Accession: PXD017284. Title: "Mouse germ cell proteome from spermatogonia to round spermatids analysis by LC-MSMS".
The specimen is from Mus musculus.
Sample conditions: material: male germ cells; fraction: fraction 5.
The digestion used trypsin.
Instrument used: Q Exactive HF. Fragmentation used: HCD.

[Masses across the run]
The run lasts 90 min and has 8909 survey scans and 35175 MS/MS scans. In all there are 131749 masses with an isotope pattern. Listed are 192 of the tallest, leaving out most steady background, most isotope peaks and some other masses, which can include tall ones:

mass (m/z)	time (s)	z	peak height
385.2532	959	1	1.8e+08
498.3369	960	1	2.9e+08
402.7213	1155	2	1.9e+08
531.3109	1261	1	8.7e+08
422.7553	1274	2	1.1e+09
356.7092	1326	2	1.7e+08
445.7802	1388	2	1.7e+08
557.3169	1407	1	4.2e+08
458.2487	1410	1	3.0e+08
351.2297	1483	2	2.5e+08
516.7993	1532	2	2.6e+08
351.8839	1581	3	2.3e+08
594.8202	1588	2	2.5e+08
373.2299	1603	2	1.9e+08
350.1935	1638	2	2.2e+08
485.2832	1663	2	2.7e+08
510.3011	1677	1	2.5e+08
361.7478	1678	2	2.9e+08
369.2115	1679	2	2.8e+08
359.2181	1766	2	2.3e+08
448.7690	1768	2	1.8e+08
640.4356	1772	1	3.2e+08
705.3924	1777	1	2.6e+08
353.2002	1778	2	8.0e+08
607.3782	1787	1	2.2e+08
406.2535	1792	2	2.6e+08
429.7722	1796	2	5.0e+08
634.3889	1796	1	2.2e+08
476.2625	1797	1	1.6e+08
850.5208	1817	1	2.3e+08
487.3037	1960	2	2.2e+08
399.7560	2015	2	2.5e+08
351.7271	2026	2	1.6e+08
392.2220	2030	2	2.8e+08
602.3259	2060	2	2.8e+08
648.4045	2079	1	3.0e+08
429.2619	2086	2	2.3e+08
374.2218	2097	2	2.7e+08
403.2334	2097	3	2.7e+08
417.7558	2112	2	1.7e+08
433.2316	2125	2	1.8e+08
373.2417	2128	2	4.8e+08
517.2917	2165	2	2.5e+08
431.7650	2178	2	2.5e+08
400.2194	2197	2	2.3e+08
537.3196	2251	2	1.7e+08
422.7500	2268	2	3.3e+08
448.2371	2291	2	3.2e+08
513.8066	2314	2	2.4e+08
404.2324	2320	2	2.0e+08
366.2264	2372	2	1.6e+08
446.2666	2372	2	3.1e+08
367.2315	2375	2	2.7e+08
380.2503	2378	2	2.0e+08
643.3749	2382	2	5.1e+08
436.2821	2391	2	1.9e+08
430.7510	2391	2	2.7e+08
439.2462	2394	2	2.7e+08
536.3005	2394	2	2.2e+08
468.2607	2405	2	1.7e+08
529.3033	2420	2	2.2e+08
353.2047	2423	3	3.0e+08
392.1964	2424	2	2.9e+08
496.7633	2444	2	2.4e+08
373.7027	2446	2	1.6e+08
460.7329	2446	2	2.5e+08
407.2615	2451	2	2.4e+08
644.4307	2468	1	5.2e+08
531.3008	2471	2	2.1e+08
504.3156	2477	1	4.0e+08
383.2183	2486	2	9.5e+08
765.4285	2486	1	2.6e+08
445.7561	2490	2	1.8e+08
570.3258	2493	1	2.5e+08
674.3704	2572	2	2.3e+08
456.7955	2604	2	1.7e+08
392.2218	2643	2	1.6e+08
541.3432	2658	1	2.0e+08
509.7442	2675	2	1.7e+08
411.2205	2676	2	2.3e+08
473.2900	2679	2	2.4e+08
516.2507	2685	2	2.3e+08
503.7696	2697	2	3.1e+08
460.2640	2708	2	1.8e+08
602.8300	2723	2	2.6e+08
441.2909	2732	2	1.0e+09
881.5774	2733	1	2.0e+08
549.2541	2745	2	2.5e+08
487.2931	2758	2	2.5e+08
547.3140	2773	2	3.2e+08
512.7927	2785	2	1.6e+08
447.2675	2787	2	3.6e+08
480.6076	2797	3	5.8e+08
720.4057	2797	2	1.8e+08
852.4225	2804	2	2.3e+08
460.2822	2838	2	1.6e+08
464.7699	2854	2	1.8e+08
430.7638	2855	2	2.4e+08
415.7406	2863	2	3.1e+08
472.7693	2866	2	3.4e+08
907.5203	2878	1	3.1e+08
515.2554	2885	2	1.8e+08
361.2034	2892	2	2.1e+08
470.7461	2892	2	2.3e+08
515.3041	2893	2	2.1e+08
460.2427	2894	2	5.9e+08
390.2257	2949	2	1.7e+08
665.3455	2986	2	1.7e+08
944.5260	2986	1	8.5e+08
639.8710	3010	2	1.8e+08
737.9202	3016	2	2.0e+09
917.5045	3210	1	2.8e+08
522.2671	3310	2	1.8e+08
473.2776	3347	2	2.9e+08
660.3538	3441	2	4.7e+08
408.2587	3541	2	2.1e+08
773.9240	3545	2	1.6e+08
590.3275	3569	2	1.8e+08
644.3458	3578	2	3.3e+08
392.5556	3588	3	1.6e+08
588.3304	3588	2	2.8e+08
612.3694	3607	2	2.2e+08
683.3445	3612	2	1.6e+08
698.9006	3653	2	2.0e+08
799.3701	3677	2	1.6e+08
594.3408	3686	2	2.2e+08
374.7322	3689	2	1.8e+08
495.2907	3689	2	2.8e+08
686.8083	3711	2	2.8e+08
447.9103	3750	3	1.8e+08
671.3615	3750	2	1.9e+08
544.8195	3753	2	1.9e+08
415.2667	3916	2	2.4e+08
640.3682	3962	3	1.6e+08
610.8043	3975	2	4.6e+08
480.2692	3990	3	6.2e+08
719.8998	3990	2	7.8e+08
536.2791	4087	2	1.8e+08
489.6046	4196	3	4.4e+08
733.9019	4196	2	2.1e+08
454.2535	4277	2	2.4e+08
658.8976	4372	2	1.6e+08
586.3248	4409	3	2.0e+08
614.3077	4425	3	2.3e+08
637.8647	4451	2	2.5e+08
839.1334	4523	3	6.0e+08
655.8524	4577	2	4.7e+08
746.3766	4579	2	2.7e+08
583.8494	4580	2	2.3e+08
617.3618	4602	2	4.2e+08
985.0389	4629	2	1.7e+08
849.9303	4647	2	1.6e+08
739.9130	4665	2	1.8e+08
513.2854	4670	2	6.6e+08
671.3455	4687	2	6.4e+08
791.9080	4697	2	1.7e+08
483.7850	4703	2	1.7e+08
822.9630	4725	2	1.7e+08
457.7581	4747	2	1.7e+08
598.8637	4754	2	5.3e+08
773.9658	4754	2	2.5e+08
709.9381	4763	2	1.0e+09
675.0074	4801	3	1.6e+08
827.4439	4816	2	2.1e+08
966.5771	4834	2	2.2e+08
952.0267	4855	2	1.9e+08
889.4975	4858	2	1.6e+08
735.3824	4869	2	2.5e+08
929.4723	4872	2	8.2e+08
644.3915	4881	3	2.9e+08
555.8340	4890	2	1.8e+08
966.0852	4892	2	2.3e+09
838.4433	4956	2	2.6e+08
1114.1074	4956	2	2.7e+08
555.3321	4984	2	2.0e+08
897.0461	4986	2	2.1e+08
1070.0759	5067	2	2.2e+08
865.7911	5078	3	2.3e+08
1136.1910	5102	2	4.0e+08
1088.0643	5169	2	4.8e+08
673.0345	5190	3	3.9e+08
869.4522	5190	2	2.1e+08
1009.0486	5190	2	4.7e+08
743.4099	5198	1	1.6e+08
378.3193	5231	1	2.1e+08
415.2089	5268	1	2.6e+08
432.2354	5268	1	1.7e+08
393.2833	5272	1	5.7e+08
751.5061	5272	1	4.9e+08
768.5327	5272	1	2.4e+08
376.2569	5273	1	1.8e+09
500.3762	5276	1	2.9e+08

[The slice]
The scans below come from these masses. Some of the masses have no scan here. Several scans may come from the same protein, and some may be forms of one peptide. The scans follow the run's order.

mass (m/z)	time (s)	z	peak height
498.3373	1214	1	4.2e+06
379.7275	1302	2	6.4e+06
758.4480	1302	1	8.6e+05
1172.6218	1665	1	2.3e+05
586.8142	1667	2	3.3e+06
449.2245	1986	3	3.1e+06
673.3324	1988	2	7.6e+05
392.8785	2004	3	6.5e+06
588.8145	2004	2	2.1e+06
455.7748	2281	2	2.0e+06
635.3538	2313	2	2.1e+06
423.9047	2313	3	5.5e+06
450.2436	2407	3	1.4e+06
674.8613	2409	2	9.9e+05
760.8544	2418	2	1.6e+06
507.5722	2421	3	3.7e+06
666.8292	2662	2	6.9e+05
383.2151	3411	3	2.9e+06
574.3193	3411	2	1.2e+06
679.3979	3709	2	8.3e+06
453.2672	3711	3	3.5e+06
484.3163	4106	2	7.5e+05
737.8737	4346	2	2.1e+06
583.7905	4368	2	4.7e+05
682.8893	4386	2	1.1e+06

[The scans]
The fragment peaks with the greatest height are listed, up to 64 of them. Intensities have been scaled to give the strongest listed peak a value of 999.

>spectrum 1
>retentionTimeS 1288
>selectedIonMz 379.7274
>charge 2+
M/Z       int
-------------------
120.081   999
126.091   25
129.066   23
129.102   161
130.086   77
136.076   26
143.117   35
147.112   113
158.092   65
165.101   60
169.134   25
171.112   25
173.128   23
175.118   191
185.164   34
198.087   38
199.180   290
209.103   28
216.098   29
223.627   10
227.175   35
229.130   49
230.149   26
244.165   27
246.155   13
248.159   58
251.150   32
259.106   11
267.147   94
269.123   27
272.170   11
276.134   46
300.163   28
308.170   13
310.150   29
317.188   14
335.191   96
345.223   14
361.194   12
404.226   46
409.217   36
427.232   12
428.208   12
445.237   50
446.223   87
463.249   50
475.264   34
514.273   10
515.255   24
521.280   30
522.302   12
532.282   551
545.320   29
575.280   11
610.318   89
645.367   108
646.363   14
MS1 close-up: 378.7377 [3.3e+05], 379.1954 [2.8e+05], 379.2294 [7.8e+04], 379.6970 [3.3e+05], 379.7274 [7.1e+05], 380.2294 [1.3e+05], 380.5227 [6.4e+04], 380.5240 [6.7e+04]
Sequence: LLGASAAR
Match confidence: firm, 99%
Protein: Polypeptide N-acetylgalactosaminyltransferase 12 (Galnt12, Q8BGT9)
Assigned peaks:
158.092	y1-17
175.118	y1
198.087	internal-GAS-18
199.180	a2
216.098	internal-GAS
227.175	b2
229.130	y2-17
246.155	y2
300.163	y3-17
317.188	y3
404.226	y4
475.264	y5
514.273	y6-18
515.255	y6-17
532.282	y6
645.367	y7

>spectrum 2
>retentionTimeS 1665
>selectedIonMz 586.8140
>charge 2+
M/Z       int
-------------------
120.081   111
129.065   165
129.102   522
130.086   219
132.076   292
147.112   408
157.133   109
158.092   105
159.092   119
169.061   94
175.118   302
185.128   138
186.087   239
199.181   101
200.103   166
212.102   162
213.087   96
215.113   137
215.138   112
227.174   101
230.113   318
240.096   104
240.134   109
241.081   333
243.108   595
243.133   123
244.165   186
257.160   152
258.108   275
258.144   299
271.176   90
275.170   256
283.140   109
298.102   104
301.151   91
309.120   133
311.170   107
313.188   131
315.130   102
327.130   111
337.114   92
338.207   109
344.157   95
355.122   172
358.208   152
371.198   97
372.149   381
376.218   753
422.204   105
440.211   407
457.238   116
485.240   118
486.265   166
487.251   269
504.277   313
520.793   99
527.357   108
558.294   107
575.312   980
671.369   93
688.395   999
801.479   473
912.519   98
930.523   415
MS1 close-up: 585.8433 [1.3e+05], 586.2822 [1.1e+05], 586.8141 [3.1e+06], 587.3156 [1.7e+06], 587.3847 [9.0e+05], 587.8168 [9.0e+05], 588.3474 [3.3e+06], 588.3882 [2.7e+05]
Sequence: GGQELLAQTQK
Match confidence: firm, 99%
Protein: Protein transport protein Sec31A (Sec31a, Q3UPL0)
Assigned peaks:
129.102	y1-18
130.086	y1-17
147.112	y1
157.133	internal-LA-28
158.092	internal-GQ-28
185.128	internal-LA
186.087	internal-GQ
199.181	internal-LL-28
200.103	internal-AQ
212.102	internal-QT-18
215.113	a3
215.138	internal-EL-28
227.174	internal-LL
230.113	internal-QT
240.096	internal-QE-18
243.108	b3
243.133	internal-EL
257.160	y2-18
258.108	internal-QE
258.144	y2-17
275.170	y2
283.140	internal-AQT-18
301.151	internal-AQT
313.188	internal-LAQ
315.130	internal-GQE
344.157	a4
355.122	b4-17
358.208	y3-18
372.149	b4
376.218	y3
486.265	y4-18
487.251	y4-17
504.277	y4
520.793	y9-18^2
575.312	y5
671.369	y6-17
688.395	y6
801.479	y7
912.519	y8-18
930.523	y8

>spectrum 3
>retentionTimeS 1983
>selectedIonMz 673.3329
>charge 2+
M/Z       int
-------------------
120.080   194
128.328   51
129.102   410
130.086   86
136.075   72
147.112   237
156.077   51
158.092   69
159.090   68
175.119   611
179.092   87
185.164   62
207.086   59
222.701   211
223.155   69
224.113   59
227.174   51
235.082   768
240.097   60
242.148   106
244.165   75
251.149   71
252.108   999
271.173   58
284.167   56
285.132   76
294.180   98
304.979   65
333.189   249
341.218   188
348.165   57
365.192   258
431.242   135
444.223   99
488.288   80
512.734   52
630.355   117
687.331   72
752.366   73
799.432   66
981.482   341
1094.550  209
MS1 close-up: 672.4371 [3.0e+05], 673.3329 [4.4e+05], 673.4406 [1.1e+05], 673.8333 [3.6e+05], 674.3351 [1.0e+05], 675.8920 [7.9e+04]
Sequence: NHLTQFSSHFK
Match confidence: firm, 99%
Protein: Glycogen debranching enzyme (Agl, F8VPN4)
Assigned peaks:
120.080	Imm-F
129.102	y1-18
130.086	y1-17
147.112	y1
223.155	internal-HL-28
224.113	a2
235.082	b2-17
251.149	internal-HL
252.108	b2
285.132	internal-HF
294.180	y2
348.165	b3-17
365.192	b3
431.242	y3
752.366	y6
981.482	y8
1094.550	y9

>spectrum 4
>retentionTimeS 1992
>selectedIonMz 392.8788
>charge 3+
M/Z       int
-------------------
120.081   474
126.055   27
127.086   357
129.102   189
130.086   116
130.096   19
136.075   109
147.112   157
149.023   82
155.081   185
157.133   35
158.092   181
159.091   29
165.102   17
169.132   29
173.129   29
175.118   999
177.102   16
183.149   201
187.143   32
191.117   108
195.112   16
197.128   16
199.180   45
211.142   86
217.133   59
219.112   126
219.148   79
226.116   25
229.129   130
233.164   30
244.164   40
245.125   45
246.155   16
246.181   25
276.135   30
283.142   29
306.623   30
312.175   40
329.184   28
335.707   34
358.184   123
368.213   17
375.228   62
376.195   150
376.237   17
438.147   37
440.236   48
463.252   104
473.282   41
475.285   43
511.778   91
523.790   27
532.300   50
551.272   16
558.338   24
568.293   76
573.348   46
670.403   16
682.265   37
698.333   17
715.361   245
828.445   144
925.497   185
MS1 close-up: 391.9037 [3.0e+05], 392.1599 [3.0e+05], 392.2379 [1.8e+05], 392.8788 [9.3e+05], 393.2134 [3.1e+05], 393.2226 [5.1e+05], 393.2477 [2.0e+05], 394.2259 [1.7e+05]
Sequence: GPPPLFQQHR
Match confidence: firm, 99%
Protein: 5'-3' exoribonuclease 2 (Xrn2, Q9DBR1)
Assigned peaks:
120.081	Imm-F
127.086	a2
155.081	b2
158.092	y1-17
175.118	y1
183.149	internal-PL-28
195.112	internal-PP
211.142	internal-PL
276.135	y4-17^2
312.175	y2
358.184	y5^2
440.236	y3
463.252	y7^2
511.778	y8^2
551.272	y4-17
568.293	y4
698.333	y5-17
715.361	y5
828.445	y6
925.497	y7

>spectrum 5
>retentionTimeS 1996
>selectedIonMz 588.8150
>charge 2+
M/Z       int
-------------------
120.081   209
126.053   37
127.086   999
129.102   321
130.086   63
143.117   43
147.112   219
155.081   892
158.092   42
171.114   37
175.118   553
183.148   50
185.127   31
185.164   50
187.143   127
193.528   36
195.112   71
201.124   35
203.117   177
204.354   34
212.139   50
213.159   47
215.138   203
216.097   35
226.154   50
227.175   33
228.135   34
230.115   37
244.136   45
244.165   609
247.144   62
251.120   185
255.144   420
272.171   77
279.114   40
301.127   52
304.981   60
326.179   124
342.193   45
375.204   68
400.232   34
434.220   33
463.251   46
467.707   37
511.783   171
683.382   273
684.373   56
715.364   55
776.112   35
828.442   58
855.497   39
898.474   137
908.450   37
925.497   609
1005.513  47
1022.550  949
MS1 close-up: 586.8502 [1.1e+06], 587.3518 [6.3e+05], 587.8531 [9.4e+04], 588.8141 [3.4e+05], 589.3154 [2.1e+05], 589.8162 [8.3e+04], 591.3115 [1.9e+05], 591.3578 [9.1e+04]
The same neutral mass as scan 4, in a different charge state and at about the same time. The peaks in common include that scan's b2, y1, y5, y6, y7, y7^2 and y8^2.
Sequence: GPPPLFQQHR
Match confidence: good, 95%
Protein: 5'-3' exoribonuclease 2 (Xrn2, Q9DBR1)
Assigned peaks:
120.081	Imm-F
127.086	a2
155.081	b2
158.092	y1-17
175.118	y1
195.112	internal-PP
463.251	y7^2
511.783	y8^2
715.364	y5
828.442	y6
925.497	y7
1005.513	y8-17
1022.550	y8

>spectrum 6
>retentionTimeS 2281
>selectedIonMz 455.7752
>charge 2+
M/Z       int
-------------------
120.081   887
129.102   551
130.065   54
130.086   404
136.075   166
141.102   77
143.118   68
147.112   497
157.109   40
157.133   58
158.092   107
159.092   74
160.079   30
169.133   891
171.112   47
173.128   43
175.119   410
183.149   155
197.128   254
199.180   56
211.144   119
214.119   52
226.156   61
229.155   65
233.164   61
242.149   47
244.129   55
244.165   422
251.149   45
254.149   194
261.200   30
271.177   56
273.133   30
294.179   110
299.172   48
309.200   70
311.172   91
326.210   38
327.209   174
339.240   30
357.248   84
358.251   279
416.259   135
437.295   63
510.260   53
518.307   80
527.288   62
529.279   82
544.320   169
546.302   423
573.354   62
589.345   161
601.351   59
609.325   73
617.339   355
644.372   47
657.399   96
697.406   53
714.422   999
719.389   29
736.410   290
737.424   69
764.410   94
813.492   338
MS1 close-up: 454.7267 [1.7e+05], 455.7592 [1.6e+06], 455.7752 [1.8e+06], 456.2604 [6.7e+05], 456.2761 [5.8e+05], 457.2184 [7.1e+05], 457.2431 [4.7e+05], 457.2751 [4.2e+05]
Sequence: PVGLQGALR
Match confidence: firm, 99%
Protein: Dihydroorotate dehydrogenase (quinone), mitochondrial (Dhodh, O35435)
Assigned peaks:
157.109	y1-18
158.092	y1-17
169.133	a2
175.119	y1
197.128	b2
226.156	a3
242.149	internal-GAL
254.149	b3
271.177	y2-17
299.172	internal-GLQ
416.259	y4
527.288	y5-17
544.320	y5
657.399	y6
714.422	y7
813.492	y8

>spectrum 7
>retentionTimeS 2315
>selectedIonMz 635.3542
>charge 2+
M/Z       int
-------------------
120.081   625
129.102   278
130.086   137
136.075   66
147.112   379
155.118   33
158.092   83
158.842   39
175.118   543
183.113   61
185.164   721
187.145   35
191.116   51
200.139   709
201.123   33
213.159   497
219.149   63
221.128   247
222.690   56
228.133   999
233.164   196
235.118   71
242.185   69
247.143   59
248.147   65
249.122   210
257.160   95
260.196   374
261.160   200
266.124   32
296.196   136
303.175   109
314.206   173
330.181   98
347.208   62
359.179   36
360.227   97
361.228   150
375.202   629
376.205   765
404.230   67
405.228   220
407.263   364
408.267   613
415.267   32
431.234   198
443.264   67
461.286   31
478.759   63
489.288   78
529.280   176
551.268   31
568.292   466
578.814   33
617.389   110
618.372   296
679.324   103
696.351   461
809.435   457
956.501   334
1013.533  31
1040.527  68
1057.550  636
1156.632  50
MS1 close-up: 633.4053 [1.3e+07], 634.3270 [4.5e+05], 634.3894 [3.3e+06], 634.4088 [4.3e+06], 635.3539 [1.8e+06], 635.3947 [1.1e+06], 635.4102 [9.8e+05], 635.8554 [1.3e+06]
Sequence: LVTFLQHQQR
Match confidence: firm, 99%
Protein: 1-phosphatidylinositol 4,5-bisphosphate phosphodiesterase delta-1 (Plcd1, Q8R3B1)
Assigned peaks:
120.081	Imm-F
158.092	y1-17
175.118	y1
183.113	internal-VT-18
185.164	a2
201.123	internal-VT
213.159	b2
221.128	internal-TF-28
233.164	internal-FL-28
249.122	internal-TF
261.160	internal-FL
266.124	internal-QH
296.196	b3-18
303.175	y2
314.206	b3
431.234	y3
443.264	b4-18
478.759	y7^2
529.280	y8^2
551.268	y4-17
568.292	y4
578.814	y9^2
679.324	y5-17
696.351	y5
809.435	y6
956.501	y7
1040.527	y8-17
1057.550	y8

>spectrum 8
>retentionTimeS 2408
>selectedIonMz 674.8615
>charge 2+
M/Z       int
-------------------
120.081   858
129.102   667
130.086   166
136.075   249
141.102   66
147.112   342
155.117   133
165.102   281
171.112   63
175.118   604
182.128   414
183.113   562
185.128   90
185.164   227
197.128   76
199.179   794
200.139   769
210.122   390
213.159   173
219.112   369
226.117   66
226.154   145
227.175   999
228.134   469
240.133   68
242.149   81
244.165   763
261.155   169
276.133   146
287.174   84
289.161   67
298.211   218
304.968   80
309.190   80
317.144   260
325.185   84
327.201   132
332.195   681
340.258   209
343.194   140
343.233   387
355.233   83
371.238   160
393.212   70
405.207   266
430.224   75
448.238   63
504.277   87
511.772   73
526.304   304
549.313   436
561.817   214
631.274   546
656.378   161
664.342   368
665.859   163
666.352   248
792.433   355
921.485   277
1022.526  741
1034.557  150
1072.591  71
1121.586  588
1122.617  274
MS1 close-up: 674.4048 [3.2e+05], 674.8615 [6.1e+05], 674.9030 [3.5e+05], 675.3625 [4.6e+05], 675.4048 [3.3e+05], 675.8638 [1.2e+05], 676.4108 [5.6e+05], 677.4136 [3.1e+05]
Sequence: QVVTEKDFLNR
Match confidence: firm, 99%
Protein: Protein transport protein Sec31A (Sec31a, Q3UPL0)
Assigned peaks:
120.081	Imm-F
175.118	y1
200.139	a2
210.122	b2-18
228.134	b2
289.161	y2
309.190	b3-18
327.201	b3
343.194	b6^2
504.277	internal-KDFL
511.772	y8^2
549.313	y4
664.342	y5
665.859	precursor-18^2
666.352	precursor-17^2
792.433	y6
921.485	y7
1022.526	y8
1121.586	y9

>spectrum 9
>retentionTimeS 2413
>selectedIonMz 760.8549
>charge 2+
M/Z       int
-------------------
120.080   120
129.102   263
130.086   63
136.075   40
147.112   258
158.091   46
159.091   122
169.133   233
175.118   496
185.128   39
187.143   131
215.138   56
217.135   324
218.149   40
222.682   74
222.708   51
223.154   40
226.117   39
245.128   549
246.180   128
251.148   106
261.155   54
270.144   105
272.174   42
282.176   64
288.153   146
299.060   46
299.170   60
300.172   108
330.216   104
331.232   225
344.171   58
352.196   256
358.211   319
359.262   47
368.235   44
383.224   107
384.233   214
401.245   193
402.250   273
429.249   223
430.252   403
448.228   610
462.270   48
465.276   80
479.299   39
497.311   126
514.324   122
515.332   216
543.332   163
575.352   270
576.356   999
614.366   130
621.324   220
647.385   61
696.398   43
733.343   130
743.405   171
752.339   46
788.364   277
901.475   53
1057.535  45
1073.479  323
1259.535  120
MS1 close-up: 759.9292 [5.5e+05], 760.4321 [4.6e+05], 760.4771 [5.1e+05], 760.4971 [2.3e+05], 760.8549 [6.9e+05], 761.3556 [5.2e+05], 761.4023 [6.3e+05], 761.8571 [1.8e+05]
Sequence: LMSNMRPQDSWR
Match confidence: good, 90%
Protein: 5'-3' exoribonuclease 2 (Xrn2, Q9DBR1)
Assigned peaks:
158.091	y1-17
159.091	Imm-W
175.118	y1
217.135	a2
245.128	b2
344.171	y2-17
448.228	y3
733.343	b6
752.339	precursor-17^2
788.364	y6
1073.479	b9

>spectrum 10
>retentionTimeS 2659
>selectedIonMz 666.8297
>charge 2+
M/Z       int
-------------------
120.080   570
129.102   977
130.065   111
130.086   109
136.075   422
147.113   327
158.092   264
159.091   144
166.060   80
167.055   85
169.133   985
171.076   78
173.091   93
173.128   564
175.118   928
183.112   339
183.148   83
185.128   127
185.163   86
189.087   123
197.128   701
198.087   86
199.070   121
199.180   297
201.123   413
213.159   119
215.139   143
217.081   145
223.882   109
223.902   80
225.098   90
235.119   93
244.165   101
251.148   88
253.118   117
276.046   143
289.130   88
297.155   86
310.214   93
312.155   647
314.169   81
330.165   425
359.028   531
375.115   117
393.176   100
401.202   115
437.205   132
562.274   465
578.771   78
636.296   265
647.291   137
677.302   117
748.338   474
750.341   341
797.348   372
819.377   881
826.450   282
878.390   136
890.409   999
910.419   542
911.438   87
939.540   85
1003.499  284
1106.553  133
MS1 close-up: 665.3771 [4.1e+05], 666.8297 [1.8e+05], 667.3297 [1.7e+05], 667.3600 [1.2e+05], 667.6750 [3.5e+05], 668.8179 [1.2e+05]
Sequence: LSELAAADNC(cam)LR
Match confidence: firm, 99%
Protein: Leucine-rich repeat-containing protein 47 (Lrrc47, Q505F5)
Assigned peaks:
158.092	y1-17
173.128	a2
175.118	y1
183.112	b2-18
201.123	b2
312.155	b3-18
314.169	internal-ELA
330.165	b3
401.202	internal-SELA
562.274	y4
677.302	y5
748.338	y6
819.377	y7
890.409	y8
1003.499	y9

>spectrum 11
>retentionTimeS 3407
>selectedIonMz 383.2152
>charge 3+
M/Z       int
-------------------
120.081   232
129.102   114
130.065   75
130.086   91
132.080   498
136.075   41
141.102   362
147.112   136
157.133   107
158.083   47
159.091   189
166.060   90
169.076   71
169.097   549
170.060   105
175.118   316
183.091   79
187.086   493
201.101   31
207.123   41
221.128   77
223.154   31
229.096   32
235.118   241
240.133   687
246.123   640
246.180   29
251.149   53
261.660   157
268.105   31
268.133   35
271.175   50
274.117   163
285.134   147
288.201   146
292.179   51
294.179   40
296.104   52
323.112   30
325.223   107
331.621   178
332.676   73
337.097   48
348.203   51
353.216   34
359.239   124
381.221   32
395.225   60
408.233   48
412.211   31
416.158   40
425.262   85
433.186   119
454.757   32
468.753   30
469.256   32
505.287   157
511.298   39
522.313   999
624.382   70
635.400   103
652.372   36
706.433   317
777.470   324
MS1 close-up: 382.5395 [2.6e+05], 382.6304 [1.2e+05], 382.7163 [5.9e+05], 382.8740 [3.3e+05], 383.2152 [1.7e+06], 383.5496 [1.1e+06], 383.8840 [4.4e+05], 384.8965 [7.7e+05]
Sequence: SWPAAIPHLR
Match confidence: firm, 99%
Protein: Metal-response element-binding transcription factor 2 (Mtf2, Q02395)
Assigned peaks:
159.091	Imm-W
175.118	y1
240.133	internal-PAA
246.123	a2
261.660	y4^2
271.175	y2-17
274.117	b2
288.201	y2
292.179	y8^3
348.203	internal-IPH
353.216	internal-PAAI
408.233	y3-17
425.262	y3
505.287	y4-17
522.313	y4
635.400	y5
706.433	y6
777.470	y7

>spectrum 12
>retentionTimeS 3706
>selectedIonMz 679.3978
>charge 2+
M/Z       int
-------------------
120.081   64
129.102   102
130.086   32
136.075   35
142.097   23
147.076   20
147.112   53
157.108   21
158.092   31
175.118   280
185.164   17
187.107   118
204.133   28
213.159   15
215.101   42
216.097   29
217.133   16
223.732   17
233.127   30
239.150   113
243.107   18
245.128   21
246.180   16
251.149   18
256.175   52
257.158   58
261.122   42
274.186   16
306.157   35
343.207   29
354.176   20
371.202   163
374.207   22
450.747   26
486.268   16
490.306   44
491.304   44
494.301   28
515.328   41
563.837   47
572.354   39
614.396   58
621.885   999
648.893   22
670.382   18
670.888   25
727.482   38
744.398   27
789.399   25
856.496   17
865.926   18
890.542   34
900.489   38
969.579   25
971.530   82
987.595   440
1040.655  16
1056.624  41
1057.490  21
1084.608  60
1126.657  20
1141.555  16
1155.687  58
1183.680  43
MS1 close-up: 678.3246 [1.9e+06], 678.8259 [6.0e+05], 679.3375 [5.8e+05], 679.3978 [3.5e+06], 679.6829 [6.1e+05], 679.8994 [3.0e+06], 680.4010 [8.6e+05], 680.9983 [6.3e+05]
Sequence: DVRPYIVGAIVR
Match confidence: firm, 99%
Protein: Leucine-rich repeat-containing protein 47 (Lrrc47, Q505F5)
Assigned peaks:
136.075	Imm-Y
157.108	y1-18
158.092	y1-17
175.118	y1
185.164	internal-IV-28
187.107	a2
213.159	internal-IV
215.101	b2
233.127	internal-PY-28
256.175	y2-18
257.158	y2-17
261.122	internal-PY
274.186	y2
343.207	a3
354.176	b3-17
371.202	b3
374.207	internal-PYI
450.747	b8^2
486.268	b9^2
494.301	y9^2
515.328	y5
563.837	y10-17^2
572.354	y10^2
614.396	y6
621.885	y11^2
670.888	precursor-17^2
727.482	y7
744.398	b6
890.542	y8
900.489	b8
971.530	b9
987.595	y9
1084.608	b10
1155.687	a11
1183.680	b11

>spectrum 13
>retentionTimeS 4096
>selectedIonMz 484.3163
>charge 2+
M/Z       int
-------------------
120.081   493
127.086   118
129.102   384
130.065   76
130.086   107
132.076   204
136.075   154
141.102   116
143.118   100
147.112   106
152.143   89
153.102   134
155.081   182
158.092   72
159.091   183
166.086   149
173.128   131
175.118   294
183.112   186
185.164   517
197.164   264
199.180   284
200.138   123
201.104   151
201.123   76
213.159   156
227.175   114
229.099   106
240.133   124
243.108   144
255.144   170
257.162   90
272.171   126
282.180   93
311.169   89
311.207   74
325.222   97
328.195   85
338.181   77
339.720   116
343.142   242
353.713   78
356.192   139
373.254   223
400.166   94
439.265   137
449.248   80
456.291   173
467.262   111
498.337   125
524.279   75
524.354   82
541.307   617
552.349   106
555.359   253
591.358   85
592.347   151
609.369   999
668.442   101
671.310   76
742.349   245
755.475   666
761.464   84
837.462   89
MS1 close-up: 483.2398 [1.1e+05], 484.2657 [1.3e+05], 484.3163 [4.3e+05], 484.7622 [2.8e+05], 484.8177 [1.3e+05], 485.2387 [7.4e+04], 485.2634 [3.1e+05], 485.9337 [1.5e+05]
Sequence: VISLGLLPR
Match confidence: firm, 99%
Protein: Dihydroorotate dehydrogenase (quinone), mitochondrial (Dhodh, O35435)
Assigned peaks:
158.092	y1-17
175.118	y1
185.164	a2
213.159	b2
255.144	y2-17
272.171	y2
282.180	b3-18
498.337	y4
555.359	y5
668.442	y6
755.475	y7

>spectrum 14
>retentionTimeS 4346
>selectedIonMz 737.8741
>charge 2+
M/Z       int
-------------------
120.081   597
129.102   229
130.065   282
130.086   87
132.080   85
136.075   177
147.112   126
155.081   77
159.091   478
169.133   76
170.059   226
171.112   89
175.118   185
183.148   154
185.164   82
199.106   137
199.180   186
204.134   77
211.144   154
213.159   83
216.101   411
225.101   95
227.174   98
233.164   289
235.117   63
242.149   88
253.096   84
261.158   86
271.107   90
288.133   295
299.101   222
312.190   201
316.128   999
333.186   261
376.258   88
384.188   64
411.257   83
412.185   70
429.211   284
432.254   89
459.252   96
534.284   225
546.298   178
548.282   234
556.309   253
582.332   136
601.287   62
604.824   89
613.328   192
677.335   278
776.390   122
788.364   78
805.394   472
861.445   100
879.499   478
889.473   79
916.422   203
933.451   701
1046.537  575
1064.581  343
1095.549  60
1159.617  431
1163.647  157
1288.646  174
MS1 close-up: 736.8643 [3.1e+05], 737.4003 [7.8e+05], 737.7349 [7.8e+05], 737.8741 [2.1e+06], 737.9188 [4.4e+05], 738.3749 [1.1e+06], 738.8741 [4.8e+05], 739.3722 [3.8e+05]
Sequence: WELLQQMNVGTR
Match confidence: good, 90%
Protein: Keratin, type II cytoskeletal 2 epidermal (KRT2, P35908, Homo sapiens) (or a close relative), a common contaminant
Assigned peaks:
159.091	Imm-W
175.118	y1
199.180	internal-LL-28
227.174	internal-LL
242.149	internal-LQ
288.133	a2
316.128	b2
333.186	y3
429.211	b3
432.254	y4
546.298	y5
677.335	y6
788.364	y7-17
805.394	y7
916.422	y8-17
933.451	y8
1046.537	y9
1159.617	y10
Likely co-fragmented peptide: FISEDRLPHLLLYGPPGTGK (3+, m/z 737.40): y1 147.112, y2 204.134, b2 261.158, y5 459.252, y6 556.309, y7 613.328, y8 776.390, b7 861.445, y9 889.473, b9 1095.549

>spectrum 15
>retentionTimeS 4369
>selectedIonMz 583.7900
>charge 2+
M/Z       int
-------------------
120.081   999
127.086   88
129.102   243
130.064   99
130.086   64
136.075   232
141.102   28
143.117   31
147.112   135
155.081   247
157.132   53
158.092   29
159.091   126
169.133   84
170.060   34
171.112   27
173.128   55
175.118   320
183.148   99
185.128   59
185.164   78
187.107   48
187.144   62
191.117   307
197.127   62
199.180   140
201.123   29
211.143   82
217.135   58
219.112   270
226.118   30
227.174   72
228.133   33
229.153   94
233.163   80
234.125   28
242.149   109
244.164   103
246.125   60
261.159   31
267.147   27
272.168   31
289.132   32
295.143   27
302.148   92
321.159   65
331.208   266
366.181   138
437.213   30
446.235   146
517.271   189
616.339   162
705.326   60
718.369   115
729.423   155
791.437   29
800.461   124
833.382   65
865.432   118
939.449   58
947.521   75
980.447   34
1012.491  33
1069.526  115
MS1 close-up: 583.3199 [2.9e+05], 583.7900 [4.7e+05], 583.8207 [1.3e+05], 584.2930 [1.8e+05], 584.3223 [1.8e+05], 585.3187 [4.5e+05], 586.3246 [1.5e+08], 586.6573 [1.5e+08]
Sequence: PGFFGMLQNR
Match confidence: firm, 99%
Protein: Polypeptide N-acetylgalactosaminyltransferase 12 (Galnt12, Q8BGT9)
Assigned peaks:
120.081	Imm-F
127.086	a2
155.081	b2
158.092	y1-17
175.118	y1
302.148	b3
718.369	y6
865.432	y7
1012.491	y8
1069.526	y9

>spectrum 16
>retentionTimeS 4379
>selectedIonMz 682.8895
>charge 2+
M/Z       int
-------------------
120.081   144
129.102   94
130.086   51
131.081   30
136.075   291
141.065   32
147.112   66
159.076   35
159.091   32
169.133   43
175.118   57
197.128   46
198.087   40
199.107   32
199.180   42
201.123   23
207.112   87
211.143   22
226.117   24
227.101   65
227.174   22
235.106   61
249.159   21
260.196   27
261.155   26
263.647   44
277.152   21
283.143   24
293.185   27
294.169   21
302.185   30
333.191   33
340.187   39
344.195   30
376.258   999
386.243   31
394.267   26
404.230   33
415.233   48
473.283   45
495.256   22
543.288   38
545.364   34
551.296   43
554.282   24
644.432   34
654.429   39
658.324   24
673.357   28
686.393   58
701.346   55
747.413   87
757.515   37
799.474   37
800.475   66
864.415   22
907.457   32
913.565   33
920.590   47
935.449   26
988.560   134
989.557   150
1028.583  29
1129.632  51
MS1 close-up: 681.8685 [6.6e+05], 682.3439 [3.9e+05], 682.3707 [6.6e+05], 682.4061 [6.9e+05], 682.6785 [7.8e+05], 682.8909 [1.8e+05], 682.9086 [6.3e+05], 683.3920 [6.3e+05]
Sequence: GTGTQYLVTALIK
Match confidence: firm, 99%
Protein: Chromosome transmission fidelity protein 8 homolog (Chtf8, P0CG15)
Assigned peaks:
129.102	y1-18
130.086	y1-17
131.081	a2
136.075	Imm-Y
141.065	b2-18
147.112	y1
159.076	b2
198.087	b3-18
260.196	y2
545.364	y5
644.432	y6
757.515	y7

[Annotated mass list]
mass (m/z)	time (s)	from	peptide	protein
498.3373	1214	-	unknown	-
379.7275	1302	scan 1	LLGASAAR	Galnt12
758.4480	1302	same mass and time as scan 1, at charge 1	LLGASAAR	Galnt12
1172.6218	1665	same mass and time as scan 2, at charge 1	GGQELLAQTQK	Sec31a
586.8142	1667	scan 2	GGQELLAQTQK	Sec31a
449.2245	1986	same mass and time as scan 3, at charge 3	NHLTQFSSHFK	Agl
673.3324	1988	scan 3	NHLTQFSSHFK	Agl
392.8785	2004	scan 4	GPPPLFQQHR	Xrn2
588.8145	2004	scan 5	GPPPLFQQHR	Xrn2
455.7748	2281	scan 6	PVGLQGALR	Dhodh
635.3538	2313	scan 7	LVTFLQHQQR	Plcd1
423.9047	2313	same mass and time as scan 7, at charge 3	LVTFLQHQQR	Plcd1
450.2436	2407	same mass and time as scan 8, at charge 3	QVVTEKDFLNR	Sec31a
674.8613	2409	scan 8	QVVTEKDFLNR	Sec31a
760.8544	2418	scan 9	LMSNMRPQDSWR	Xrn2
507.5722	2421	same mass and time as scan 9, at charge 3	LMSNMRPQDSWR	Xrn2
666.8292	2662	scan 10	LSELAAADNC(cam)LR	Lrrc47
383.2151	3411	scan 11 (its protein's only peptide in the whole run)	SWPAAIPHLR	Mtf2 (rests on one peptide)
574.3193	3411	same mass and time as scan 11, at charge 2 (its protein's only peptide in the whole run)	SWPAAIPHLR	Mtf2 (rests on one peptide)
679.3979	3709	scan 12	DVRPYIVGAIVR	Lrrc47
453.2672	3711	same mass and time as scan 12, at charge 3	DVRPYIVGAIVR	Lrrc47
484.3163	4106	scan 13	VISLGLLPR	Dhodh
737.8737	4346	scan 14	WELLQQMNVGTR	KRT2 of Homo sapiens (or a close relative), a contaminant
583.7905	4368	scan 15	PGFFGMLQNR	Galnt12
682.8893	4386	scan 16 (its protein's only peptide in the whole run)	GTGTQYLVTALIK	Chtf8 (rests on one peptide)

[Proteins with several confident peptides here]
- Scans 1 and 15: 2 peptides of Polypeptide N-acetylgalactosaminyltransferase 12 (Galnt12, Q8BGT9). These scans cover residues 208-215 and 438-447 of its 576 residues.
- Scans 2 and 8: 2 peptides of Protein transport protein Sec31A (Sec31a, Q3UPL0). These scans cover residues 430-440 and 604-614 of its 1230 residues.
- Scans 4, 5 and 9: 2 peptides of 5'-3' exoribonuclease 2 (Xrn2, Q9DBR1). These scans cover residues 859-880 of its 951 residues.
- Scans 6 and 13: 2 peptides of Dihydroorotate dehydrogenase (quinone), mitochondrial (Dhodh, O35435). These scans cover residues 61-69 and 289-297 of its 395 residues.
- Scans 10 and 12: 2 peptides of Leucine-rich repeat-containing protein 47 (Lrrc47, Q505F5). These scans cover residues 183-194 and 330-341 of its 581 residues.